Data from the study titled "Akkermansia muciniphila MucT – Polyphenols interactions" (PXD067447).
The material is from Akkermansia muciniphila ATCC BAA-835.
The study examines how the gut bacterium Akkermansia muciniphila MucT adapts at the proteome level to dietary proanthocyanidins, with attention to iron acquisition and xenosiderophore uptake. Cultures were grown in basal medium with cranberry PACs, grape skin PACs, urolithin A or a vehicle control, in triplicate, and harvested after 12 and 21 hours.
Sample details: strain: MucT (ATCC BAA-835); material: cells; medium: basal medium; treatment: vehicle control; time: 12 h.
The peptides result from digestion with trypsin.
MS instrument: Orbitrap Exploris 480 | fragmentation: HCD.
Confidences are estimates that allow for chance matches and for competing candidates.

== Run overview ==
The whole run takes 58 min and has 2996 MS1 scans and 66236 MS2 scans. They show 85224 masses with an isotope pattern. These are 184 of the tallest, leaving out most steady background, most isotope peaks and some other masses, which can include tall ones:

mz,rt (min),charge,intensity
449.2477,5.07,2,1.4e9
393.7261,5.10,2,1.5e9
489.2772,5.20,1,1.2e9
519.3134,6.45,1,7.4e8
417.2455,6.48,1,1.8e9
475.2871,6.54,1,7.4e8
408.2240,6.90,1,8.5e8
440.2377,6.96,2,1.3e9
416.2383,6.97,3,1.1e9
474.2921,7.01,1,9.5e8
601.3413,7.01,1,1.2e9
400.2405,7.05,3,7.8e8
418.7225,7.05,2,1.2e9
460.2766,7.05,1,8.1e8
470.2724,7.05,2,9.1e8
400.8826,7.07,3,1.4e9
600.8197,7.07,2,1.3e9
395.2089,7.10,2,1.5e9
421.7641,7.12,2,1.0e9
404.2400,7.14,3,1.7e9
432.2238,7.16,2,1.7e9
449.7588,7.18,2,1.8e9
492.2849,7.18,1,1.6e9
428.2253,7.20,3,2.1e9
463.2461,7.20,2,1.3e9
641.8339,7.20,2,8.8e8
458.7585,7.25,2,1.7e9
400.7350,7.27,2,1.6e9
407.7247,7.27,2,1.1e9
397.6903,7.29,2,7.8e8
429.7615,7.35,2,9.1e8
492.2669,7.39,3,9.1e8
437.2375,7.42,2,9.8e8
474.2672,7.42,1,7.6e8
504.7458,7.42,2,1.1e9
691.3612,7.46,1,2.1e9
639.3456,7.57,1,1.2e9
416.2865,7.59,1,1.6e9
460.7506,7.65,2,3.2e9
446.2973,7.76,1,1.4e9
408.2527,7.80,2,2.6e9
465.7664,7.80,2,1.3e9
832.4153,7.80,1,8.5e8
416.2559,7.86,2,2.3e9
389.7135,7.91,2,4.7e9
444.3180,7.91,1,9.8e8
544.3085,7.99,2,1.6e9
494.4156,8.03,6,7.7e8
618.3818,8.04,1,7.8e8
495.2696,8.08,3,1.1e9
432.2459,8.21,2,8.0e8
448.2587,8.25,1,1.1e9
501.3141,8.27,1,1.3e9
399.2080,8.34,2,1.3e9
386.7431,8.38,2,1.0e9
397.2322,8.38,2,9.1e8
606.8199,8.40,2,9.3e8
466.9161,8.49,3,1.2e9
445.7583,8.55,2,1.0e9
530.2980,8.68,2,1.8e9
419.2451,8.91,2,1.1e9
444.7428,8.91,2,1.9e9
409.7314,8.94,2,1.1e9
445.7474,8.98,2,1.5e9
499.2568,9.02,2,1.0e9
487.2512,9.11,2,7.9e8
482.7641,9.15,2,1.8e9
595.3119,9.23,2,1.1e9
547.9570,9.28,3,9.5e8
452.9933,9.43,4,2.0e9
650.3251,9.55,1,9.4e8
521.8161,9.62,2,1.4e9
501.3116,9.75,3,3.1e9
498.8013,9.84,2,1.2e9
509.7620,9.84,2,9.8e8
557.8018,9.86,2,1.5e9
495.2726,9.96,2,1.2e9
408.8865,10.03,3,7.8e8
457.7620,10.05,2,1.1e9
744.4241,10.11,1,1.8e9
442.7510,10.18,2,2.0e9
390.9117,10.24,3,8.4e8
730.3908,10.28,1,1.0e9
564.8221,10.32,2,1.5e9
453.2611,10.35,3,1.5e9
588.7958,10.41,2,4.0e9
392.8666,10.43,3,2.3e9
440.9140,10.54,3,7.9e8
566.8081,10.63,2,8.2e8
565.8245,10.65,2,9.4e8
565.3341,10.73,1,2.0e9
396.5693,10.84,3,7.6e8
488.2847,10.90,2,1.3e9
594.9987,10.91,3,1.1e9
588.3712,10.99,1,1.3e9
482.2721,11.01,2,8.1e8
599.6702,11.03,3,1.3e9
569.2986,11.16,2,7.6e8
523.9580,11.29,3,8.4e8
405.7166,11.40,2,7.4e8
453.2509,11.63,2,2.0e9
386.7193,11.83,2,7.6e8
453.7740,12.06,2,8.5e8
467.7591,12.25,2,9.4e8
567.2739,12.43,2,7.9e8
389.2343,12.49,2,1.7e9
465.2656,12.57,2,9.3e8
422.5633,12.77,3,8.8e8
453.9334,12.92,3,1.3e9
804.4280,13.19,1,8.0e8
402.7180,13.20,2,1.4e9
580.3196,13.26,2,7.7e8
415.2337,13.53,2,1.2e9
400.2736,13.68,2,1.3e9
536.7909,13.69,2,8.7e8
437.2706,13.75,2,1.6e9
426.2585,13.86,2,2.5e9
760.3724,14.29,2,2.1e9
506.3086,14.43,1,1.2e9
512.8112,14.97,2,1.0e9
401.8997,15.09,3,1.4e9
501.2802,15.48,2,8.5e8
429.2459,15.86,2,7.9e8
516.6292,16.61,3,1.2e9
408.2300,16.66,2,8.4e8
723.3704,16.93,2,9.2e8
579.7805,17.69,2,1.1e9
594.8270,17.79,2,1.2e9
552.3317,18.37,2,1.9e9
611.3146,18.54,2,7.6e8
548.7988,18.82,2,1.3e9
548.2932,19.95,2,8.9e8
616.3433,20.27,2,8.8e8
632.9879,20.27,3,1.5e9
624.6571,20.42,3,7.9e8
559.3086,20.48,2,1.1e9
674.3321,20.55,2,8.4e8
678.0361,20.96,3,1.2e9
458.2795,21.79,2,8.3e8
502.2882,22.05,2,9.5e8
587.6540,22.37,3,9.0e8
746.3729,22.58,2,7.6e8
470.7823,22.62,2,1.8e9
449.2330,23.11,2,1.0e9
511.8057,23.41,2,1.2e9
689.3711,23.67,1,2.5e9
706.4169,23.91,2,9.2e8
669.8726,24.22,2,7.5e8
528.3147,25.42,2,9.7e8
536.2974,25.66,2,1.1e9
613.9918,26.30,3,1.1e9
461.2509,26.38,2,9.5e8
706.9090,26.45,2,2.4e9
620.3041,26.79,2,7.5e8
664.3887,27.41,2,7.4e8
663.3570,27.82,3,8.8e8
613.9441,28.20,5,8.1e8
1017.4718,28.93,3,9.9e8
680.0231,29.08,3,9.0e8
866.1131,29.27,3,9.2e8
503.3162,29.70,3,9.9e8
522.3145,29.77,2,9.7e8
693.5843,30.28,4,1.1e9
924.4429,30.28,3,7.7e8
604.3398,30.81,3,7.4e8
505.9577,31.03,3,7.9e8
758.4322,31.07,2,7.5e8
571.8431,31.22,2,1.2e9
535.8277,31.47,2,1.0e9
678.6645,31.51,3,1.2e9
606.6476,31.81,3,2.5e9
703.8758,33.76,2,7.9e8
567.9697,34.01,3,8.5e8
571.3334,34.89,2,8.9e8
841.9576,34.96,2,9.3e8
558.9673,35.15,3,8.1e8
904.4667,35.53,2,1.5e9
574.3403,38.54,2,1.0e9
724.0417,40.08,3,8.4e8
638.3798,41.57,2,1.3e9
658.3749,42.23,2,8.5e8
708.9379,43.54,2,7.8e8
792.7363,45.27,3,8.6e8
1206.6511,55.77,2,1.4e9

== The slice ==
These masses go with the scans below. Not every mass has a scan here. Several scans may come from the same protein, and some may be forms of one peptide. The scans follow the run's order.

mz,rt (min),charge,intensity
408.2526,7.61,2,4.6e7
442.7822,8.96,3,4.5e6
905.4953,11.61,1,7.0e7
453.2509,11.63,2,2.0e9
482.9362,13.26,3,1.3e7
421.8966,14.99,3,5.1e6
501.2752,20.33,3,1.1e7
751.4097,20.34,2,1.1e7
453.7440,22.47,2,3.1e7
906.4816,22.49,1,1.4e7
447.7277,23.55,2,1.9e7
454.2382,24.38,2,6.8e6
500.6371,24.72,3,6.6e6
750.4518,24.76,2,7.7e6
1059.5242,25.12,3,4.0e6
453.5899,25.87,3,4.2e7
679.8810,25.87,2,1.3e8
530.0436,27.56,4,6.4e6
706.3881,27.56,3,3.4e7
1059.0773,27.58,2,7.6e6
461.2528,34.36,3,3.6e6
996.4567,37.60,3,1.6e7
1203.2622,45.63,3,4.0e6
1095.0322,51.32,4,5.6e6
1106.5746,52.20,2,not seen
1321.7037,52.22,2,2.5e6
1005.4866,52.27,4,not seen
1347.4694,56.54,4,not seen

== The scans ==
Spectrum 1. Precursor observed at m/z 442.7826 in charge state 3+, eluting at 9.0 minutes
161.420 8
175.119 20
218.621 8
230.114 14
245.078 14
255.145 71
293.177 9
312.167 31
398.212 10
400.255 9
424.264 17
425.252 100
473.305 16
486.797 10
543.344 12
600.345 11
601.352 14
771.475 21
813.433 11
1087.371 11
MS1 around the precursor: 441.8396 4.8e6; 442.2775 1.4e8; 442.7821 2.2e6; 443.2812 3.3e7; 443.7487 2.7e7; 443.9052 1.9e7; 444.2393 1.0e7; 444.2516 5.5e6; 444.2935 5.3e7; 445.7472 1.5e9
Marked peaks: -
First choice: unidentified

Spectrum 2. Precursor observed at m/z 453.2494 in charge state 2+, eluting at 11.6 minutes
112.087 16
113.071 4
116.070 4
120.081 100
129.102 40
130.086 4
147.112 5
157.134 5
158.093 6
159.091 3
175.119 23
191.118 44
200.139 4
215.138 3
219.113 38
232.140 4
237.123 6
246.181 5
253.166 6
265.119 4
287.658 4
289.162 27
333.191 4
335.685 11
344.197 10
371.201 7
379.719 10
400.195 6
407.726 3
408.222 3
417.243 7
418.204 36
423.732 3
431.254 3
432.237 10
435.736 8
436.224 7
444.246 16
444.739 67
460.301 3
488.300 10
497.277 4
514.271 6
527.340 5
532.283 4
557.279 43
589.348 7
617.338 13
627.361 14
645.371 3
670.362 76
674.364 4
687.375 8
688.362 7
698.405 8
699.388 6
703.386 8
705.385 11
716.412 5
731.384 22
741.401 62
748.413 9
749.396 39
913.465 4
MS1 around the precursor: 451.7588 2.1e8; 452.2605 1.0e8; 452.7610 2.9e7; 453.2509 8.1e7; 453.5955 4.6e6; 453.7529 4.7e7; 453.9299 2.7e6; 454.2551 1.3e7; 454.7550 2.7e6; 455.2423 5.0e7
Marked peaks: 175.119 -> y1; 232.140 -> y2; 289.162 -> y3; 418.204 -> y4; 287.658 -> y5^2+; 344.197 -> y6^2+; 379.719 -> y7^2+; 219.113 -> b2; 488.300 -> b4; 617.338 -> b5; 674.364 -> b6; 731.384 -> b7; 158.093 -> y1-NH3; 400.195 -> y4-H2O; 557.279 -> y5-NH3; 670.362 -> y6-NH3; 335.685 -> y6-NH3^2+; 741.401 -> y7-NH3; 371.201 -> y7-NH3^2+; 191.118 -> a2; 460.301 -> a4; 589.348 -> a5; 703.386 -> a7; 444.246 -> p-H2O^2+; 444.739 -> p-NH3^2+; 112.087 -> imm R-NH3; 120.081 -> imm F
First choice: FAIREGGR (confidence 0.90)

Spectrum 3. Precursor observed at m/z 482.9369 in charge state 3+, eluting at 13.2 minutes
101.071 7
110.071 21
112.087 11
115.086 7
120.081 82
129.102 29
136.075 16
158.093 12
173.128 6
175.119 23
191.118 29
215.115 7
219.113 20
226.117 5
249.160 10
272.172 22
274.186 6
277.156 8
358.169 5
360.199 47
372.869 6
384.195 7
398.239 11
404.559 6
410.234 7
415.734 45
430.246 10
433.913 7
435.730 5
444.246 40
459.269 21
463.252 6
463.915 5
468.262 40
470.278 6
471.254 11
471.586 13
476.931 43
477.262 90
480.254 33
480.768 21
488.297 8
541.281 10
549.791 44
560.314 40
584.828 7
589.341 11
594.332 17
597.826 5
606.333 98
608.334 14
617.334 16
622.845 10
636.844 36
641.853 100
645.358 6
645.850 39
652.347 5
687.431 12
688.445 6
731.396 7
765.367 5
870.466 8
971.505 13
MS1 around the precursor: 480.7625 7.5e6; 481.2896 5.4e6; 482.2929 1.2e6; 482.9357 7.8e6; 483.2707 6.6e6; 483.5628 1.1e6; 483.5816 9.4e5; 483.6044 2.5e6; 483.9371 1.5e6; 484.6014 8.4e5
Relative to scan 2, this peptide measures about 541.30 Da heavier. The peaks in common include that scan's b2, b4, b5 and y1.
Marked peaks: 175.119 -> y1; 360.199 -> y4; 459.269 -> y5; 560.314 -> y6; 415.734 -> y9^2+; 480.254 -> y10^2+; 410.234 -> y12^3+; 433.913 -> y13^3+; 219.113 -> b2; 488.297 -> b4; 617.334 -> b5; 444.246 -> b8^2+; 608.334 -> b12^2+; 636.844 -> b13^2+; 158.093 -> y1-NH3; 215.115 -> y2-NH3; 471.254 -> y10-H2O^2+; 549.791 -> y11-NH3^2+; 606.333 -> y12-NH3^2+; 641.853 -> y13-NH3^2+; 870.466 -> b8-NH3; 435.730 -> b8-NH3^2+; 971.505 -> b9-NH3; 191.118 -> a2; 476.931 -> p-H2O^3+; 477.262 -> p-NH3^3+; 112.087 -> imm R-NH3; 120.081 -> imm F
First choice: FAIREGGRTVGAGR (confidence 0.99)

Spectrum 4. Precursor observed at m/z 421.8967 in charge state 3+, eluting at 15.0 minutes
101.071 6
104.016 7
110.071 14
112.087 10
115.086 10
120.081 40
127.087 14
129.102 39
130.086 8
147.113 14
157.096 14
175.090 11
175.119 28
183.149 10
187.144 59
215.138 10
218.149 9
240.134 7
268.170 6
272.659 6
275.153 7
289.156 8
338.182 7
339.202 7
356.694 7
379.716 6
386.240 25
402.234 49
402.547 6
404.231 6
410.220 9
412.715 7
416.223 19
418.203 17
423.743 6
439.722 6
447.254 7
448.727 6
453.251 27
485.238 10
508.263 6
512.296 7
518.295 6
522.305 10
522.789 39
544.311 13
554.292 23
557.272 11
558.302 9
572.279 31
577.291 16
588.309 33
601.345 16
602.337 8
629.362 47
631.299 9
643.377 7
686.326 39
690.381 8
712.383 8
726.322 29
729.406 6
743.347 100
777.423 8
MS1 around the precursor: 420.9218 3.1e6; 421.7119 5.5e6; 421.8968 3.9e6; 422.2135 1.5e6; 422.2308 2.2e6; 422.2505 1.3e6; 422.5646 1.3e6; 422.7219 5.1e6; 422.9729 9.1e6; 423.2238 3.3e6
Against scan 2, this peptide measures about 358.18 Da heavier. Recurring here: that scan's y1, y4 and y7^2+. Moved by the same mass: scan 2's b2 to 577.291 (b5 here).
Marked peaks: 175.119 -> y1; 418.203 -> y4; 379.716 -> y7^2+; 453.251 -> y8^2+; 577.291 -> b5; 690.381 -> b6; 423.743 -> b7^2+; 522.789 -> y9-NH3^2+; 588.309 -> y10-NH3^2+; 508.263 -> b9-NH3^2+; 175.090 -> a2; 416.223 -> p-NH3^3+; 112.087 -> imm R-NH3; 120.081 -> imm F
First choice: AMRFAIREGGR (confidence 0.99)

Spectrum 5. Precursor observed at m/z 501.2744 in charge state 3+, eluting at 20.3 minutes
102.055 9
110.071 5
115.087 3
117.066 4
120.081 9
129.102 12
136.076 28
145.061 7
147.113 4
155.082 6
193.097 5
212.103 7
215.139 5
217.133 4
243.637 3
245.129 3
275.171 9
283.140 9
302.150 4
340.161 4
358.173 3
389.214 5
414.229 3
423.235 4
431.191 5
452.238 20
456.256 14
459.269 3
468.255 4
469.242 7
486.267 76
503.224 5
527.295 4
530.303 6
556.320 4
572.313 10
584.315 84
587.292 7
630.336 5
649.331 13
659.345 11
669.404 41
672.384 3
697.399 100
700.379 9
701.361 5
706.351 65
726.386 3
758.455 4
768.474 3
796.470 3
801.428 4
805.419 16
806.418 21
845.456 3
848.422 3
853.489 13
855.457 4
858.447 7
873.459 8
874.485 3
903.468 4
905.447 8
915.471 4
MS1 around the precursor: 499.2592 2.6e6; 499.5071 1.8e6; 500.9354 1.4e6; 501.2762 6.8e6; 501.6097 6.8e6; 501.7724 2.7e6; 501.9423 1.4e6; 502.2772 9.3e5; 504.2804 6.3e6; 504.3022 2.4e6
Marked peaks: 147.113 -> y1; 275.171 -> y3; 389.214 -> y4; 486.267 -> y5; 243.637 -> y5^2+; 649.331 -> y6; 706.351 -> y7; 805.419 -> y8; 456.256 -> b4; 527.295 -> b5; 584.315 -> b6; 697.399 -> b7; 796.470 -> b8; 853.489 -> b9; 129.102 -> y1-H2O; 469.242 -> y5-NH3; 556.320 -> a6; 669.404 -> a7; 768.474 -> a8; 212.103 -> int(PN); 283.140 -> int(PNA); 340.161 -> int(PNAG); 136.076 -> imm Y
First choice: RIADAGLVGYPNAGK (confidence 0.99)

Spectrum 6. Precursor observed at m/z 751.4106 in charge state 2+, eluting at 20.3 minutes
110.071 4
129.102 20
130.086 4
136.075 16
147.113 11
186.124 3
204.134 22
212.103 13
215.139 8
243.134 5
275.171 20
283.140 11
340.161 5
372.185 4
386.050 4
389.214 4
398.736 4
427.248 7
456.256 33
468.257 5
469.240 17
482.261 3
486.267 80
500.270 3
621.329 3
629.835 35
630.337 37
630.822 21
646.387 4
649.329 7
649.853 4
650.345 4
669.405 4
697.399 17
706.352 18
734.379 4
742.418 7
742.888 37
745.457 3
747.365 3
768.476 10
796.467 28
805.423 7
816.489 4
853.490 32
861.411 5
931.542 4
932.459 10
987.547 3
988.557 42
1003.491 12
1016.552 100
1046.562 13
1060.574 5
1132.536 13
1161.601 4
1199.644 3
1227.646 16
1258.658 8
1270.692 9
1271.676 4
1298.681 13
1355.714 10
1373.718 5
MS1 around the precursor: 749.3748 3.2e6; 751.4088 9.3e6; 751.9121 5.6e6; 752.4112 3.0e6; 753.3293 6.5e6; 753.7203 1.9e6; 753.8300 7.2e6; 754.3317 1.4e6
The same neutral mass as scan 5, in a different charge state and at about the same time. Shared peaks include that scan's b9, y1, y3, y4, y5, y6, y7 and y8.
Marked peaks: 147.113 -> y1; 204.134 -> y2; 275.171 -> y3; 389.214 -> y4; 486.267 -> y5; 649.329 -> y6; 706.352 -> y7; 805.423 -> y8; 1046.562 -> y11; 456.256 -> b4; 697.399 -> b7; 796.467 -> b8; 398.736 -> b8^2+; 853.490 -> b9; 427.248 -> b9^2+; 1016.552 -> b10; 1227.646 -> b12; 1298.681 -> b13; 1355.714 -> b14; 129.102 -> y1-H2O; 130.086 -> y1-NH3; 186.124 -> y2-H2O; 372.185 -> y4-NH3; 469.240 -> y5-NH3; 500.270 -> b10-NH3^2+; 669.405 -> a7; 768.476 -> a8; 988.557 -> a10; 1270.692 -> a13; 212.103 -> int(PN); 283.140 -> int(PNA); 340.161 -> int(PNAG); 136.075 -> imm Y
First choice: RIADAGLVGYPNAGK (confidence 0.99)

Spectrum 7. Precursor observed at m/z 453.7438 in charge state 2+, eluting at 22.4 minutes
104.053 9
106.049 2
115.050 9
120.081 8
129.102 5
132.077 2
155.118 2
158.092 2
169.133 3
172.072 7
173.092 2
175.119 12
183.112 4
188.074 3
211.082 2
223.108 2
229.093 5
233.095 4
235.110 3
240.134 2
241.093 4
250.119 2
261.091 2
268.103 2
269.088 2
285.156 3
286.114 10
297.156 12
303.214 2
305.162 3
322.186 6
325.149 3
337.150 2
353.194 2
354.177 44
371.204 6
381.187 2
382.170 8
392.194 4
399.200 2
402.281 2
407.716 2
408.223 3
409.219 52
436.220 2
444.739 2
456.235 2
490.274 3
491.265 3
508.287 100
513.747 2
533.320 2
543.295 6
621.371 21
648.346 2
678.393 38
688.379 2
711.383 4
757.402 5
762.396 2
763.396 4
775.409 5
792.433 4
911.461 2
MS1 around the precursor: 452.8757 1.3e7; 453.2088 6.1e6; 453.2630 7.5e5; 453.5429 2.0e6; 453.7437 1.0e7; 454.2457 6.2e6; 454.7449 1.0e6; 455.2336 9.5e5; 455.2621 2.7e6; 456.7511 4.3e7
Marked peaks: 175.119 -> y1; 322.186 -> y2; 409.219 -> y3; 508.287 -> y4; 621.371 -> y5; 678.393 -> y6; 792.433 -> y7; 115.050 -> b2; 229.093 -> b3; 286.114 -> b4; 399.200 -> b5; 158.092 -> y1-NH3; 305.162 -> y2-NH3; 392.194 -> y3-NH3; 490.274 -> y4-H2O; 491.265 -> y4-NH3; 775.409 -> y7-NH3; 211.082 -> b3-H2O; 268.103 -> b4-H2O; 269.088 -> b4-NH3; 381.187 -> b5-H2O; 382.170 -> b5-NH3; 371.204 -> a5; 444.739 -> p-H2O^2+; 172.072 -> int(GN); 285.156 -> int(NGL); 120.081 -> imm F
First choice: GGNGLVSFR (confidence 0.99)
Looks chimeric with: MEADFNDMVKR/3 at m/z 452.54, with 261.091 -> b2; 303.214 -> y2; 402.281 -> y3; 533.320 -> y4; 648.346 -> y5; 762.396 -> y6

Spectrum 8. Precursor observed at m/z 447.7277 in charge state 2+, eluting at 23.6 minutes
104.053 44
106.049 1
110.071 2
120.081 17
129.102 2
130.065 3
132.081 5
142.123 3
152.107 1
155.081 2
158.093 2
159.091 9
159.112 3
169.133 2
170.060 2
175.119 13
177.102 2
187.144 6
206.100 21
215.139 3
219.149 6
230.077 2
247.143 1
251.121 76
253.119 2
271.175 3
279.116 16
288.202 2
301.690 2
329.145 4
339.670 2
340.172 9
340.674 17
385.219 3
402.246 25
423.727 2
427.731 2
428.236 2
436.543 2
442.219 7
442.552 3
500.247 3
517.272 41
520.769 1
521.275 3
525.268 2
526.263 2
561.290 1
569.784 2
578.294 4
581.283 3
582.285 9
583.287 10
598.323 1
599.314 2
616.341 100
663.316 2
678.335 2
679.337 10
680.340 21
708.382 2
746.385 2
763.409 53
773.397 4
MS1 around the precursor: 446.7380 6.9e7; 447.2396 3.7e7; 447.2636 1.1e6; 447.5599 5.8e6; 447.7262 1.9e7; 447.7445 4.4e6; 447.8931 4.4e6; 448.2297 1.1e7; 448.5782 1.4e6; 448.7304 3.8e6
Marked peaks: 175.119 -> y1; 288.202 -> y2; 402.246 -> y3; 517.272 -> y4; 616.341 -> y5; 763.409 -> y6; 279.116 -> b2; 158.093 -> y1-NH3; 271.175 -> y2-NH3; 385.219 -> y3-NH3; 500.247 -> y4-NH3; 599.314 -> y5-NH3; 746.385 -> y6-NH3; 251.121 -> a2; 219.149 -> int(FV-CO); 230.077 -> int(DN); 247.143 -> int(FV); 329.145 -> int(VDN); 104.053 -> imm M; 120.081 -> imm F
First choice: MFVDNIR (confidence 0.99)

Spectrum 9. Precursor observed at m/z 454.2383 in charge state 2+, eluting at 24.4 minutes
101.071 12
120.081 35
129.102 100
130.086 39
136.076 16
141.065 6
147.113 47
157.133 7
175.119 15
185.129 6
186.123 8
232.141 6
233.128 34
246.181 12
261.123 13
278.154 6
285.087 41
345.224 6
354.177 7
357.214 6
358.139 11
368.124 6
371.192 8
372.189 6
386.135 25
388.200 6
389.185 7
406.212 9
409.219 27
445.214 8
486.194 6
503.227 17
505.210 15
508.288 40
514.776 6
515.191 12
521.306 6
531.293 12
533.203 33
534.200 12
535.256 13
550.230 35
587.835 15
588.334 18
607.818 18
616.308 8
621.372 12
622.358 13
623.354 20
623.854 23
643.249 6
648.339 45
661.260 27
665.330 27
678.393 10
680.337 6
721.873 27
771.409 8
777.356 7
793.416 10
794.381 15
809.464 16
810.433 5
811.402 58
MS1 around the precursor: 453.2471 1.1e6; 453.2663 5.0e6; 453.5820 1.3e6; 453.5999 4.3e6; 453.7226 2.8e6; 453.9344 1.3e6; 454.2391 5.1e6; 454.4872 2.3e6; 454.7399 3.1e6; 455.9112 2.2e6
Compared with scan 7, the neutral mass is about 0.99 Da heavier. The peaks in common include scan 7's y1, y3, y4, y5 and y6. Moved by the same mass: that scan's y7 to 793.416.
Marked peaks: 175.119 -> y1; 409.219 -> y3; 508.288 -> y4; 621.372 -> y5; 678.393 -> y6; 793.416 -> y7; 120.081 -> imm F
First choice: GGN[+0.9840]GLVSFR (confidence 0.90)

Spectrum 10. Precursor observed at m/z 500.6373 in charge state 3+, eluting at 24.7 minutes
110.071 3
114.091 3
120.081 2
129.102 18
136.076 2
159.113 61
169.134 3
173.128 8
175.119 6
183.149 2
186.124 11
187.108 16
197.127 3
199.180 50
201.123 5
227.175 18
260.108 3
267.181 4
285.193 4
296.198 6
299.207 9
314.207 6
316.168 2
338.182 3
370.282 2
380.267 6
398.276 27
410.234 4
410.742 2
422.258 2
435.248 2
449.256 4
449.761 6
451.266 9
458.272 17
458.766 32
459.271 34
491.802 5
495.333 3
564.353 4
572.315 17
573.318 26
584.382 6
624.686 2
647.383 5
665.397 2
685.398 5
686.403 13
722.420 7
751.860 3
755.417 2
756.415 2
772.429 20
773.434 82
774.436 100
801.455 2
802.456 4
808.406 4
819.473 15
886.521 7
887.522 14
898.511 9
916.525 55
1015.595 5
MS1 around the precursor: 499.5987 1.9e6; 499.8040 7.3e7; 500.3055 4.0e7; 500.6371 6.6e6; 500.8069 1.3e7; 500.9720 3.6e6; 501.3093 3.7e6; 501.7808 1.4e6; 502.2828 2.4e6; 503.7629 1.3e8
Marked peaks: 175.119 -> y1; 338.182 -> y2; 451.266 -> y3; 564.353 -> y4; 665.397 -> y5; 722.420 -> y6; 819.473 -> y7; 916.525 -> y8; 458.766 -> y8^2+; 1015.595 -> y9; 187.108 -> b2; 584.382 -> b6; 647.383 -> y5-H2O; 801.455 -> y7-H2O; 898.511 -> y8-H2O; 449.761 -> y8-H2O^2+; 159.113 -> a2; 285.193 -> int(GKV); 299.207 -> int(IGK); 398.276 -> int(VIGK); 136.076 -> imm Y; 459.271 -> y8^2+ isotope
First choice: SVIGKVPPGTIIYR (confidence 0.99)
Looks chimeric with: LLSINPVSR/2 at m/z 499.80, with 227.175 -> b2; 314.207 -> b3; 458.272 -> y4; 572.315 -> y5; 685.398 -> y6; 772.429 -> y7

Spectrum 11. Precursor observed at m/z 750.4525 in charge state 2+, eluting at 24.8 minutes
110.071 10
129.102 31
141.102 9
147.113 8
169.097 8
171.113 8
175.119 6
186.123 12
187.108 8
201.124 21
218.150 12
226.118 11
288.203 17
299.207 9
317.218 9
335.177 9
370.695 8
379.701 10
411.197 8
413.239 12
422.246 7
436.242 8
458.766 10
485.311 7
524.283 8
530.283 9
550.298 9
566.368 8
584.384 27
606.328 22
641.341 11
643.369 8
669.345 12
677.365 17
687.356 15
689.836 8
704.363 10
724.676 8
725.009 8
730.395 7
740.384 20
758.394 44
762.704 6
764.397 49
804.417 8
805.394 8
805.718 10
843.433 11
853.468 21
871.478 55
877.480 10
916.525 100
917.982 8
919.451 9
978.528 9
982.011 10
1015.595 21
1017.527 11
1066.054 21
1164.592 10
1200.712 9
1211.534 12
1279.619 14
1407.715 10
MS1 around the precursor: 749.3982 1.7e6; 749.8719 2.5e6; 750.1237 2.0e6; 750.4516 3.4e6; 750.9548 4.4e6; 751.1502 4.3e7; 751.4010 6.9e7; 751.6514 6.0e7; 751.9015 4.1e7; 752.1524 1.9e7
The same neutral mass as scan 10, at another charge and at about the same time. Shared peaks include scan 10's b2, y1, y8, y8^2+ and y9.
Marked peaks: 175.119 -> y1; 916.525 -> y8; 458.766 -> y8^2+; 1015.595 -> y9; 1200.712 -> y11; 187.108 -> b2; 485.311 -> b5; 169.097 -> b2-H2O; 566.368 -> b6-H2O; 299.207 -> int(IGK)
First choice: SVIGKVPPGTIIYR (confidence 0.90)
Looks chimeric with: EVLAHHAIPAGANLTVKDGETISAGTMVAK/4 at m/z 751.15, with 147.113 -> y1; 218.150 -> y2; 317.218 -> y3; 413.239 -> b4; 550.298 -> b5; 606.328 -> y6; 677.365 -> y7; 687.356 -> b6; 758.394 -> b7; 764.397 -> y8; 871.478 -> b8; 877.480 -> y9; 978.528 -> y10; 1164.592 -> y12; 1279.619 -> y13; 1407.715 -> y14

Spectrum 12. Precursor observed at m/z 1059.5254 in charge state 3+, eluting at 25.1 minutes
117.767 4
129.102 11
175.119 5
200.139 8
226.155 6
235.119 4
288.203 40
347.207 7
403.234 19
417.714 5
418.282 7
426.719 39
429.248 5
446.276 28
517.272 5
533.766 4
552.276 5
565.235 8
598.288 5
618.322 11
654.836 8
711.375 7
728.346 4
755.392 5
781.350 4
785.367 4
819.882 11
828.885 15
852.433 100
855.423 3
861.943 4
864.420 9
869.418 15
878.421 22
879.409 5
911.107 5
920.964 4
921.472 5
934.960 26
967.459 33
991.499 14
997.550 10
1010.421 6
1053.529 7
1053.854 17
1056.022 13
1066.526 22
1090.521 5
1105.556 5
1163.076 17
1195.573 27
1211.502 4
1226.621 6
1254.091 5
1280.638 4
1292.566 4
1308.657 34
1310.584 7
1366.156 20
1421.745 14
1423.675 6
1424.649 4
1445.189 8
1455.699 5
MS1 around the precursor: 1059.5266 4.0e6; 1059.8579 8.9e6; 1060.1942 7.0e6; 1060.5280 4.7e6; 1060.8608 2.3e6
Marked peaks: 175.119 -> y1; 288.203 -> y2; 403.234 -> y3; 517.272 -> y4; 618.322 -> y5; 852.433 -> y7; 426.719 -> y7^2+; 967.459 -> y8; 1066.526 -> y9; 533.766 -> y9^2+; 1195.573 -> y10; 598.288 -> y10^2+; 1308.657 -> y11; 654.836 -> y11^2+; 1421.745 -> y12; 711.375 -> y12^2+; 1090.521 -> y22^2+; 1366.156 -> y28^2+; 200.139 -> b2; 347.207 -> b3; 446.276 -> b4; 997.550 -> b10; 1226.621 -> b13; 1455.699 -> b16; 728.346 -> b16^2+; 785.367 -> b18^2+; 828.885 -> b19^2+; 878.421 -> b20^2+; 934.960 -> b21^2+; 991.499 -> b22^2+; 1056.022 -> b23^2+; 1105.556 -> b24^2+; 1163.076 -> b25^2+; 1445.189 -> b30^2+; 417.714 -> y7-H2O^2+; 429.248 -> b4-NH3; 819.882 -> b19-H2O^2+; 869.418 -> b20-H2O^2+; 418.282 -> a4; 1053.529 -> p-H2O^3+; 1053.854 -> p-NH3^3+; 226.155 -> int(PK); 235.119 -> int(PH); 552.276 -> int(PKGGPD); 565.235 -> int(PHTND)
First choice: AKFVPKGGPDGGDGGDGGSVILEVDPHTNDLR (confidence 0.98)

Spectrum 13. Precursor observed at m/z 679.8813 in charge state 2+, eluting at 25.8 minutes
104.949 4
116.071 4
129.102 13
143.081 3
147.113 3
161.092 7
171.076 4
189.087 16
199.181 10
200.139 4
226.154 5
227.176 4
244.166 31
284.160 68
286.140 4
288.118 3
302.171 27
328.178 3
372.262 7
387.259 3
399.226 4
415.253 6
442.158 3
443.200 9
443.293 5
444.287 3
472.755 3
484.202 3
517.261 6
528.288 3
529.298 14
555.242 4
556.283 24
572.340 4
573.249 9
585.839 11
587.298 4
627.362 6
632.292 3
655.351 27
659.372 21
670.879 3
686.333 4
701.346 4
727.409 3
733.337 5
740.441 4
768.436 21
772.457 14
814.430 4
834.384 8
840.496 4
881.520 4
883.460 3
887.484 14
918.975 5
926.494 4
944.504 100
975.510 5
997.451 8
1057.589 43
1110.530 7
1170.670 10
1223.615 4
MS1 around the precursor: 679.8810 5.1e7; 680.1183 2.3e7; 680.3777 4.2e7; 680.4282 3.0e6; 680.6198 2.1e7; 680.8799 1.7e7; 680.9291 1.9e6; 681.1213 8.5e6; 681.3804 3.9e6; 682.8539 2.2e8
Marked peaks: 147.113 -> y1; 244.166 -> y2; 372.262 -> y3; 443.293 -> y4; 572.340 -> y5; 659.372 -> y6; 772.457 -> y7; 887.484 -> y8; 944.504 -> y9; 472.755 -> y9^2+; 1057.589 -> y10; 529.298 -> y10^2+; 1170.670 -> y11; 585.839 -> y11^2+; 189.087 -> b2; 302.171 -> b3; 415.253 -> b4; 587.298 -> b6; 129.102 -> y1-H2O; 226.154 -> y2-H2O; 926.494 -> y9-H2O; 627.362 -> y12-H2O^2+; 171.076 -> b2-H2O; 284.160 -> b3-H2O; 161.092 -> a2; 387.259 -> a4; 670.879 -> p-H2O^2+; 199.181 -> int(LL-CO); 200.139 -> int(AK); 227.176 -> int(LL); 286.140 -> int(LGD); 288.118 -> int(SEA); 399.226 -> int(LLGD)
First choice: STLLGDISEAKPK (confidence 0.99)
Looks chimeric with: RGDNLVIIADGKNKILYTTDGSEPK/4 at m/z 680.12, with 443.200 -> b4; 517.261 -> y5; 556.283 -> b5; 632.292 -> y6; 655.351 -> b6; 733.337 -> y7; 768.436 -> b7; 834.384 -> y8; 881.520 -> b8; 997.451 -> y9; 1110.530 -> y10; 1223.615 -> y11

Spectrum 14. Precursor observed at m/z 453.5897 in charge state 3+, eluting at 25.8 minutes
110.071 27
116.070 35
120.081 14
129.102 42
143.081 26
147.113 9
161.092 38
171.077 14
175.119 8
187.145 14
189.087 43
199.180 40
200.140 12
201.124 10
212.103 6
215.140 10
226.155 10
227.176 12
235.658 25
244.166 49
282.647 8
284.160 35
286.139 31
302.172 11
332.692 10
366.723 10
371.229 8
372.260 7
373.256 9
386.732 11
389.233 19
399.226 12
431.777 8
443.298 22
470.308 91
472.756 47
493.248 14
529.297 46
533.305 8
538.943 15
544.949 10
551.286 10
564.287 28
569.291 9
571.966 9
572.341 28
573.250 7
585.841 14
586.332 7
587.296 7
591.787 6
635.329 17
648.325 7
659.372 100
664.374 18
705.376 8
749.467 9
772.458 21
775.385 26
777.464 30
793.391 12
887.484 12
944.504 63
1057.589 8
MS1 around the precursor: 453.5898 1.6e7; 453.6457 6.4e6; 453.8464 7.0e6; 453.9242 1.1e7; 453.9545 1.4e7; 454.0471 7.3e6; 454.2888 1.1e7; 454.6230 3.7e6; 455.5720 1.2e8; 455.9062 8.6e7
Same neutral mass as scan 13, at another charge and at about the same time. Recurring here: scan 13's y6, y7, y8, y9, y9^2+, y10, y10^2+ and y11^2+.
Marked peaks: 147.113 -> y1; 244.166 -> y2; 372.260 -> y3; 443.298 -> y4; 572.341 -> y5; 659.372 -> y6; 772.458 -> y7; 386.732 -> y7^2+; 887.484 -> y8; 944.504 -> y9; 472.756 -> y9^2+; 1057.589 -> y10; 529.297 -> y10^2+; 585.841 -> y11^2+; 189.087 -> b2; 302.172 -> b3; 129.102 -> y1-H2O; 226.155 -> y2-H2O; 171.077 -> b2-H2O; 284.160 -> b3-H2O; 569.291 -> b6-H2O; 161.092 -> a2; 187.145 -> int(TL-CO); 199.180 -> int(LL-CO); 200.140 -> int(AK); 201.124 -> int(IS); 215.140 -> int(TL); 227.176 -> int(LL); 286.139 -> int(LGD); 399.226 -> int(LLGD)
First choice: STLLGDISEAKPK (confidence 0.99)
Looks chimeric with: LKGHLDLIPVVR/3 at m/z 453.95, with 175.119 -> y1; 373.256 -> y3; 470.308 -> y4; 664.374 -> b6; 777.464 -> b7

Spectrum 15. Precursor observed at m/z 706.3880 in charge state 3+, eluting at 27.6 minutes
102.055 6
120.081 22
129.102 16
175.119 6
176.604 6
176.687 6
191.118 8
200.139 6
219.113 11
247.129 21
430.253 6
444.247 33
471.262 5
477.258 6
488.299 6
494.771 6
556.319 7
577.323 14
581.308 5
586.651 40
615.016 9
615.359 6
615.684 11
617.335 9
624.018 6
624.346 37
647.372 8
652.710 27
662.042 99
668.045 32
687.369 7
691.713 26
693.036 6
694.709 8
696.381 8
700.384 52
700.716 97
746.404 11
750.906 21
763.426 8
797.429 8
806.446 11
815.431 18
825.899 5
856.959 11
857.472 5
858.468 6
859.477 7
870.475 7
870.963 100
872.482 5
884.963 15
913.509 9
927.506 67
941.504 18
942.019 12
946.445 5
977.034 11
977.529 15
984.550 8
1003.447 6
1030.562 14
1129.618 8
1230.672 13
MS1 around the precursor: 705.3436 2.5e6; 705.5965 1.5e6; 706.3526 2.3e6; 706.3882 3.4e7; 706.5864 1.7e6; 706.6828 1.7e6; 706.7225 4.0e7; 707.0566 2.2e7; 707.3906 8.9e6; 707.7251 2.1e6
Compared with scan 3, the neutral mass is about 670.35 Da heavier. The peaks in common include that scan's b2, b4, b5 and b8^2+. Moved by the same mass, divided by the ion's charge: scan 3's y4 to 1030.562 (y10 here), y5 to 1129.618 (y11 here), y6 to 1230.672 (y12 here), y9^2+ to 750.906 (y15^2+ here), y10^2+ to 815.431 (y16^2+ here).
Marked peaks: 247.129 -> y2; 1030.562 -> y10; 1129.618 -> y11; 1230.672 -> y12; 750.906 -> y15^2+; 815.431 -> y16^2+; 219.113 -> b2; 488.299 -> b4; 617.335 -> b5; 444.247 -> b8^2+; 494.771 -> b9^2+; 884.963 -> y17-NH3^2+; 941.504 -> y18-NH3^2+; 977.034 -> y19-NH3^2+; 806.446 -> b16-NH3^2+; 870.963 -> b17-NH3^2+; 927.506 -> b18-NH3^2+; 191.118 -> a2; 700.384 -> p-H2O^3+; 700.716 -> p-NH3^3+; 102.055 -> imm E; 120.081 -> imm F; 977.529 -> y19-NH3^2+ isotope
First choice: FAIREGGRTVGAGRISEILD (confidence 0.90)

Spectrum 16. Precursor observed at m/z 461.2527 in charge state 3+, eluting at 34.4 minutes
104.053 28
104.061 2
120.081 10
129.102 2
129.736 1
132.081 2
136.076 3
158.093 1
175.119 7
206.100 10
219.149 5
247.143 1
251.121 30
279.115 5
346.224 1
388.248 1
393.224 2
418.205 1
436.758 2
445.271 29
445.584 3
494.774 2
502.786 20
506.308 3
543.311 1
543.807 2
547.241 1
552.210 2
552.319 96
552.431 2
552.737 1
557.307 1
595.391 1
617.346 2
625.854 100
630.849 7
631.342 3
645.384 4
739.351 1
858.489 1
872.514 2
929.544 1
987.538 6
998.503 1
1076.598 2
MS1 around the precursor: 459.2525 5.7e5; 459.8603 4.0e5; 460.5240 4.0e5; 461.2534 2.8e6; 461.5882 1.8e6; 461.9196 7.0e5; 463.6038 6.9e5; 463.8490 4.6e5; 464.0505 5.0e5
Marked peaks: 175.119 -> y1; 393.224 -> y3; 506.308 -> y4; 388.248 -> y6^2+; 445.271 -> y7^2+; 502.786 -> y8^2+; 552.319 -> y9^2+; 625.854 -> y10^2+; 279.115 -> b2; 158.093 -> y1-NH3; 645.384 -> y5-NH3; 872.514 -> y7-NH3; 436.758 -> y7-NH3^2+; 987.538 -> y8-NH3; 543.311 -> y9-H2O^2+; 543.807 -> y9-NH3^2+; 617.346 -> y10-NH3^2+; 251.121 -> a2; 219.149 -> int(FV-CO); 247.143 -> int(FV); 104.053 -> imm M; 120.081 -> imm F
First choice: MFVDNIRIFAR (confidence 0.99)

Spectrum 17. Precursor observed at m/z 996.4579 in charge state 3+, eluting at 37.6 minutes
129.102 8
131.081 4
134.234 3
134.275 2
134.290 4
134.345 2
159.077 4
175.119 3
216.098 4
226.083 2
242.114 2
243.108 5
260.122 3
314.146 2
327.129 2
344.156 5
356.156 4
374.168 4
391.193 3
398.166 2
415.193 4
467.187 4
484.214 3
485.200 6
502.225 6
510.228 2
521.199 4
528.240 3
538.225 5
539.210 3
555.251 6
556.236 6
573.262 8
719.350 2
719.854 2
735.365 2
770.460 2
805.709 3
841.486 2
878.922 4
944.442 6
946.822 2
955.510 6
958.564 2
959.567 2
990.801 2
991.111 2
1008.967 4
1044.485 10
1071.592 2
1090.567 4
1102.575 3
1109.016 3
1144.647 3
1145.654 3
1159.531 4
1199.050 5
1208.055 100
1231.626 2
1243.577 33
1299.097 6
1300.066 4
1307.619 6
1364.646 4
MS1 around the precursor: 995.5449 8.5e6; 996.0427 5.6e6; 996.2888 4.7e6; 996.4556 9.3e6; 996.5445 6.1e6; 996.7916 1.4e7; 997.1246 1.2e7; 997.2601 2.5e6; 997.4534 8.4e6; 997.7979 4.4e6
Marked peaks: 175.119 -> y1; 735.365 -> y12^2+; 878.922 -> y15^2+; 944.442 -> y16^2+; 1008.967 -> y17^2+; 1044.485 -> y18^2+; 1109.016 -> y19^2+; 1159.531 -> y20^2+; 1208.055 -> y21^2+; 1243.577 -> y22^2+; 1307.619 -> y23^2+; 1364.646 -> y24^2+; 159.077 -> b2; 260.122 -> b3; 374.168 -> b4; 502.225 -> b5; 573.262 -> b6; 1199.050 -> y21-H2O^2+; 1299.097 -> y23-NH3^2+; 242.114 -> b3-H2O; 356.156 -> b4-H2O; 484.214 -> b5-H2O; 485.200 -> b5-NH3; 555.251 -> b6-H2O; 556.236 -> b6-NH3; 131.081 -> a2; 216.098 -> int(TN); 243.108 -> int(NQ); 314.146 -> int(NQA); 344.156 -> int(TNQ); 415.193 -> int(ATNQ)
First choice: SATNQAPTEAEMGTEGEEGVFFMELRR (confidence 0.99)

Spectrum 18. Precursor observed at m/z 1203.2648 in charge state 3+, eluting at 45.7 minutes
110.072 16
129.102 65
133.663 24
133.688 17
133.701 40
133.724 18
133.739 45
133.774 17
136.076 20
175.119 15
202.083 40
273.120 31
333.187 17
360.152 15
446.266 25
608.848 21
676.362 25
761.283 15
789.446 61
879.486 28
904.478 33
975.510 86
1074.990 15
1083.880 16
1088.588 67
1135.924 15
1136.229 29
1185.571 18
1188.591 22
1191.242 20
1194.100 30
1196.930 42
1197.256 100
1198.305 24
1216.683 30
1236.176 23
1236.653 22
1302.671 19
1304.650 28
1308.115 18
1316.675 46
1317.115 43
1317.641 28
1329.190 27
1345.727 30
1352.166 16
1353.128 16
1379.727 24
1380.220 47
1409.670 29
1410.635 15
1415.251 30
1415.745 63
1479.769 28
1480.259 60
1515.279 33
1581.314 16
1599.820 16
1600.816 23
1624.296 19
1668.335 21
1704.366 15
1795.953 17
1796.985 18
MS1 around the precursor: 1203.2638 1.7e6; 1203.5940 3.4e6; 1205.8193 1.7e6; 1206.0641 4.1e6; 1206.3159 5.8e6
Marked peaks: 175.119 -> y1; 333.187 -> y3; 446.266 -> y4; 676.362 -> y6; 789.446 -> y7; 904.478 -> y8; 975.510 -> y9; 1088.588 -> y10; 1216.683 -> y11; 608.848 -> y11^2+; 1345.727 -> y12; 879.486 -> y16^2+; 1236.176 -> y22^2+; 1329.190 -> y23^2+; 1379.727 -> y24^2+; 1415.251 -> y25^2+; 1479.769 -> y26^2+; 1515.279 -> y27^2+; 1624.296 -> y29^2+; 202.083 -> b2; 273.120 -> b3; 360.152 -> b4; 1074.990 -> b20^2+; 1352.166 -> b25^2+; 1409.670 -> b26^2+; 761.283 -> b8-NH3; 1308.115 -> b24-NH3^2+; 1196.930 -> p-H2O^3+; 1197.256 -> p-NH3^3+; 1380.220 -> y24^2+ isotope; 1415.745 -> y25^2+ isotope; 1480.259 -> y26^2+ isotope
First choice: SNASSMAEATWLEREGEGIELEKIADLTEIGTR picked at isotope +1 (confidence 0.99)

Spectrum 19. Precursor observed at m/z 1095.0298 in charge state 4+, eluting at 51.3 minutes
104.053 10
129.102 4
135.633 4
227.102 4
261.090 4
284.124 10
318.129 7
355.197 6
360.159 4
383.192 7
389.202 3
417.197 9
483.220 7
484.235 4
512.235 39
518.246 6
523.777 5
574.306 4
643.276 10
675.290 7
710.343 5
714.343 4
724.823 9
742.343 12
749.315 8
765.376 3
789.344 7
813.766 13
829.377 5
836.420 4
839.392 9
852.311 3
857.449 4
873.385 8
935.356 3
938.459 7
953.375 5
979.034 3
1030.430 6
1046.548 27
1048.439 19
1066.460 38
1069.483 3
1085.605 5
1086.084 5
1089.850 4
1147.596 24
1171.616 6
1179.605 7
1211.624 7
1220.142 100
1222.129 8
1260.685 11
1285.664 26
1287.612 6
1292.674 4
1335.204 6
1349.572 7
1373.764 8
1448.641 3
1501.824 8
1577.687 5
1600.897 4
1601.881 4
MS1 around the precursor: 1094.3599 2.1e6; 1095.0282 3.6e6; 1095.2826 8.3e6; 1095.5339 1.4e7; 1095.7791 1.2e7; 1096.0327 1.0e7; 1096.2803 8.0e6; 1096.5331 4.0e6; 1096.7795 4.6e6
Marked peaks: 765.376 -> y6; 383.192 -> y6^2+; 836.420 -> y7; 1046.548 -> y9; 523.777 -> y9^2+; 1147.596 -> y10; 574.306 -> y10^2+; 1260.685 -> y11; 1373.764 -> y12; 1501.824 -> y13; 1600.897 -> y14; 979.034 -> y17^2+; 1085.605 -> y19^2+; 1171.616 -> y21^2+; 1220.142 -> y22^2+; 813.766 -> y22^3+; 1285.664 -> y23^2+; 857.449 -> y23^3+; 1335.204 -> y24^2+; 318.129 -> b3; 417.197 -> b4; 518.246 -> b5; 749.315 -> b7; 953.375 -> b9; 1066.460 -> b10; 1349.572 -> b13; 1448.641 -> b14; 1577.687 -> b15; 1211.624 -> y22-NH3^2+; 935.356 -> b9-H2O; 1048.439 -> b10-H2O; 389.202 -> a4; 227.102 -> int(PE); 261.090 -> int(EM); 284.124 -> int(PEG); 360.159 -> int(VEM); 483.220 -> int(PGDNV); 512.235 -> int(PEGVE); 643.276 -> int(PEGVEM); 104.053 -> imm M
First choice: TTDVTGC[+71.0371]CTLPEGVEMVMPGDNVNLEVQLITPIAMEKAMR (confidence 0.70)

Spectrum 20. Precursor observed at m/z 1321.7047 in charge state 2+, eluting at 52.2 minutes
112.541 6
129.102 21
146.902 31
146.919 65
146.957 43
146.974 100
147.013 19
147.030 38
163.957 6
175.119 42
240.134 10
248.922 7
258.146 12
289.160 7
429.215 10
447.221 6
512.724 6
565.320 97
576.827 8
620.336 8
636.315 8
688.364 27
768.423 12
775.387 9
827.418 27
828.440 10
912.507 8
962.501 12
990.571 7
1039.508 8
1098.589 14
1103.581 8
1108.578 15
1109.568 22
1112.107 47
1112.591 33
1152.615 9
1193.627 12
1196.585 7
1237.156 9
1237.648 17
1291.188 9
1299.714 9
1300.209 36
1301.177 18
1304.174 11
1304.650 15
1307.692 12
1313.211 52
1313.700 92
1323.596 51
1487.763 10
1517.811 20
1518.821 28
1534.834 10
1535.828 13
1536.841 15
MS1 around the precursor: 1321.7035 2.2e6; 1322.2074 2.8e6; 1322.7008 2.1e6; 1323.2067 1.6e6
Marked peaks: 175.119 -> y1; 565.320 -> y4; 827.418 -> y6; 1534.834 -> y13; 258.146 -> b3; 1108.578 -> b10; 1193.627 -> y10-H2O; 1307.692 -> y11-NH3; 1517.811 -> y13-NH3; 240.134 -> b3-H2O; 962.501 -> b9-H2O; 1313.211 -> p-NH3^2+; 447.221 -> int(PFTT); 688.364 -> int(PFTTLQ); 1518.821 -> y13-NH3 isotope; 1535.828 -> y13 isotope; 1536.841 -> y13 2nd isotope
First choice: VASYPFTTLQPIIGVVEFDSFRR (confidence 0.60)

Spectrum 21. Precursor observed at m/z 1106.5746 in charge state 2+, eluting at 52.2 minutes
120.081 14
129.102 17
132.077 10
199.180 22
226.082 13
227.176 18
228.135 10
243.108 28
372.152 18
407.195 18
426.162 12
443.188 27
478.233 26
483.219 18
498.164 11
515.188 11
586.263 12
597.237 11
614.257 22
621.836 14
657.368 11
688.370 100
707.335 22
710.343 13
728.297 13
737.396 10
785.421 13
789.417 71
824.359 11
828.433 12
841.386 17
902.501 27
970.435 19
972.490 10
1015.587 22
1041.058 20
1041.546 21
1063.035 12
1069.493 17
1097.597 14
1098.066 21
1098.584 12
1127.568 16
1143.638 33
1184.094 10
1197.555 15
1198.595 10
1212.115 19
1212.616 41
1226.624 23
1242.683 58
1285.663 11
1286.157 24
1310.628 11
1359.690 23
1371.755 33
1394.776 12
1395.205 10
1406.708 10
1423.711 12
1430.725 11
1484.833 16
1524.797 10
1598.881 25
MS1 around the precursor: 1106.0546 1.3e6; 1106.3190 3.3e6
Marked peaks: 407.195 -> y3; 478.233 -> y4; 688.370 -> y6; 789.417 -> y7; 902.501 -> y8; 1015.587 -> y9; 1143.638 -> y10; 1371.755 -> y12; 1484.833 -> y13; 1598.881 -> y14; 1041.058 -> y19^2+; 515.188 -> b5; 614.257 -> b6; 728.297 -> b7; 841.386 -> b8; 970.435 -> b9; 1069.493 -> b10; 1197.555 -> b11; 1310.628 -> b12; 1423.711 -> b13; 1524.797 -> b14; 129.102 -> y1-H2O; 498.164 -> b5-NH3; 597.237 -> b6-NH3; 824.359 -> b8-NH3; 1406.708 -> b13-NH3; 586.263 -> a6; 1098.066 -> p-NH3^2+; 199.180 -> int(LI-CO); 227.176 -> int(LI); 228.135 -> int(NL); 443.188 -> int(DNVN); 483.219 -> int(PGDNV)
First choice: MPGDNVNLEVQLITPIAMEK (confidence 0.99)

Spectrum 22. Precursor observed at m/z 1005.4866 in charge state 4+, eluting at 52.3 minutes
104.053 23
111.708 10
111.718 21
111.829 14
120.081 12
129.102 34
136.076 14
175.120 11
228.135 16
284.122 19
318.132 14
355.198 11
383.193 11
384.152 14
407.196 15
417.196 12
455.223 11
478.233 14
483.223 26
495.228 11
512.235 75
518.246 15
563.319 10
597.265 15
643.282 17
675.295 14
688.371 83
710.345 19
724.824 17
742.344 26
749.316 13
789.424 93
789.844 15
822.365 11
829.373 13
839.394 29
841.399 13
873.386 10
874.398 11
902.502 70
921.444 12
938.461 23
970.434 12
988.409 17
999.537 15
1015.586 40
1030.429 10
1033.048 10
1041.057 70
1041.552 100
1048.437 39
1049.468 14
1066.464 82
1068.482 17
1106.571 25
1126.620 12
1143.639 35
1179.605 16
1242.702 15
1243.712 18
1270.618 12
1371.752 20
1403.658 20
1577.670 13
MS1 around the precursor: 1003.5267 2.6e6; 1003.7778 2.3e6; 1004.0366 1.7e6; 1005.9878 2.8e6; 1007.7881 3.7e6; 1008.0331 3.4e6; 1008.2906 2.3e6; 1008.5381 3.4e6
Marked peaks: 407.196 -> y3; 478.233 -> y4; 688.371 -> y6; 789.424 -> y7; 902.502 -> y8; 1015.586 -> y9; 1143.639 -> y10; 1242.702 -> y11; 1371.752 -> y12; 1041.057 -> y19^2+; 1106.571 -> y20^2+; 318.132 -> b3; 417.196 -> b4; 518.246 -> b5; 749.316 -> b7; 1066.464 -> b10; 1577.670 -> b15; 129.102 -> y1-H2O; 1126.620 -> y10-NH3; 563.319 -> y10-H2O^2+; 1048.437 -> b10-H2O; 228.135 -> int(NL); 284.122 -> int(PEG); 383.193 -> int(PEGV); 384.152 -> int(PGDN); 483.223 -> int(PGDNV); 512.235 -> int(PEGVE); 597.265 -> int(PGDNVN); 104.053 -> imm M; 1041.552 -> y19^2+ isotope; 1243.712 -> y11 isotope
First choice: TTDVTGC[+71.0371]CTLPEGVEMVMPGDNVNLEVQLITPIAMEK (confidence 0.40)

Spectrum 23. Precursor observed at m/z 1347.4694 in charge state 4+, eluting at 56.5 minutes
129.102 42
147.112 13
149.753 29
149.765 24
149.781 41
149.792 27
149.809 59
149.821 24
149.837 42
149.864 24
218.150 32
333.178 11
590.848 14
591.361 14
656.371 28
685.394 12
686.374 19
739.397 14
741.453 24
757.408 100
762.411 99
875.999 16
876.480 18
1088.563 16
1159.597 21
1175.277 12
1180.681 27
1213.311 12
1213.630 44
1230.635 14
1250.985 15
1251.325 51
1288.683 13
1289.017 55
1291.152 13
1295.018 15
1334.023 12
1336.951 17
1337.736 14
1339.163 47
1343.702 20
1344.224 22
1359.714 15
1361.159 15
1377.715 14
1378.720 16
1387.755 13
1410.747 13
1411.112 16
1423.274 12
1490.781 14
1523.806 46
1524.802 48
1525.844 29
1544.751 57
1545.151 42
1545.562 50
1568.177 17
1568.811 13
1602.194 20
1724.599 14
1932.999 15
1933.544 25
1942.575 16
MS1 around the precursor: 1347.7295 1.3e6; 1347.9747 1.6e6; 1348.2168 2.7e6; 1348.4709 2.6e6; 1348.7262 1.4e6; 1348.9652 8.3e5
Marked peaks: -
First choice: unassigned

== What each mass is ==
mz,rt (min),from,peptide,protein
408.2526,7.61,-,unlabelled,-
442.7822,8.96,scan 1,unlabelled,-
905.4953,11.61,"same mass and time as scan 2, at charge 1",FAIREGGR,tuf
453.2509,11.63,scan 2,FAIREGGR,tuf
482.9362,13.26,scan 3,FAIREGGRTVGAGR,tuf
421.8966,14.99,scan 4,AMRFAIREGGR,tuf
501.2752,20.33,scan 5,RIADAGLVGYPNAGK,obg
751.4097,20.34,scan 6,RIADAGLVGYPNAGK,obg
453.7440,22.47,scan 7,GGNGLVSFR,obg
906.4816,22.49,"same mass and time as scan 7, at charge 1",GGNGLVSFR,obg
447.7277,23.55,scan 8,MFVDNIR,obg
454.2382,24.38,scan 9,GGN[+0.9840]GLVSFR,obg
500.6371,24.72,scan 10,SVIGKVPPGTIIYR,obg
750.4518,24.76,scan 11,SVIGKVPPGTIIYR,obg
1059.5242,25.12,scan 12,AKFVPKGGPDGGDGGDGGSVILEVDPHTNDLR,obg
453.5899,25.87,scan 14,STLLGDISEAKPK,obg
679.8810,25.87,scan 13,STLLGDISEAKPK,obg
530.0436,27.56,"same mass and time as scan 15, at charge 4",FAIREGGRTVGAGRISEILD,tuf
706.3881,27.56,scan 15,FAIREGGRTVGAGRISEILD,tuf
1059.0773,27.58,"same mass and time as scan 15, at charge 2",FAIREGGRTVGAGRISEILD,tuf
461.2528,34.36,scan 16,MFVDNIRIFAR,obg
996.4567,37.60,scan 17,SATNQAPTEAEMGTEGEEGVFFMELRR,obg
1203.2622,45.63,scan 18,SNASSMAEATWLEREGEGIELEKIADLTEIGTR picked at isotope +1,obg
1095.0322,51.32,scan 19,TTDVTGC[+71.0371]CTLPEGVEMVMPGDNVNLEVQLITPIAMEKAMR (uncertain),"tuf, if the peptide is right"
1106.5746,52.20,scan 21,MPGDNVNLEVQLITPIAMEK,tuf
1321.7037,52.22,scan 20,VASYPFTTLQPIIGVVEFDSFRR (uncertain),"obg, if the peptide is right"
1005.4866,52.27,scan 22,TTDVTGC[+71.0371]CTLPEGVEMVMPGDNVNLEVQLITPIAMEK (only a guess),"tuf, if the peptide is right"
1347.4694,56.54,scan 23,unlabelled,-

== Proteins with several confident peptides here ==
- Scans 2, 3, 4, 15 and 21: 5 peptides of Elongation factor Tu (tuf, B2UQY9). These scans cover residues 352-394 of its 394 residues. Scans 19 and 22 may belong here too.
- Scans 5, 6, 7, 8, 9, 10, 11, 12, 13, 14, 16, 17 and 18: 9 peptides of GTPase Obg (obg, B2UQ30). These scans cover residues 1-11, 15-23, 25-56, 84-130 and 148-201 of its 350 residues. Scan 20 may belong here too.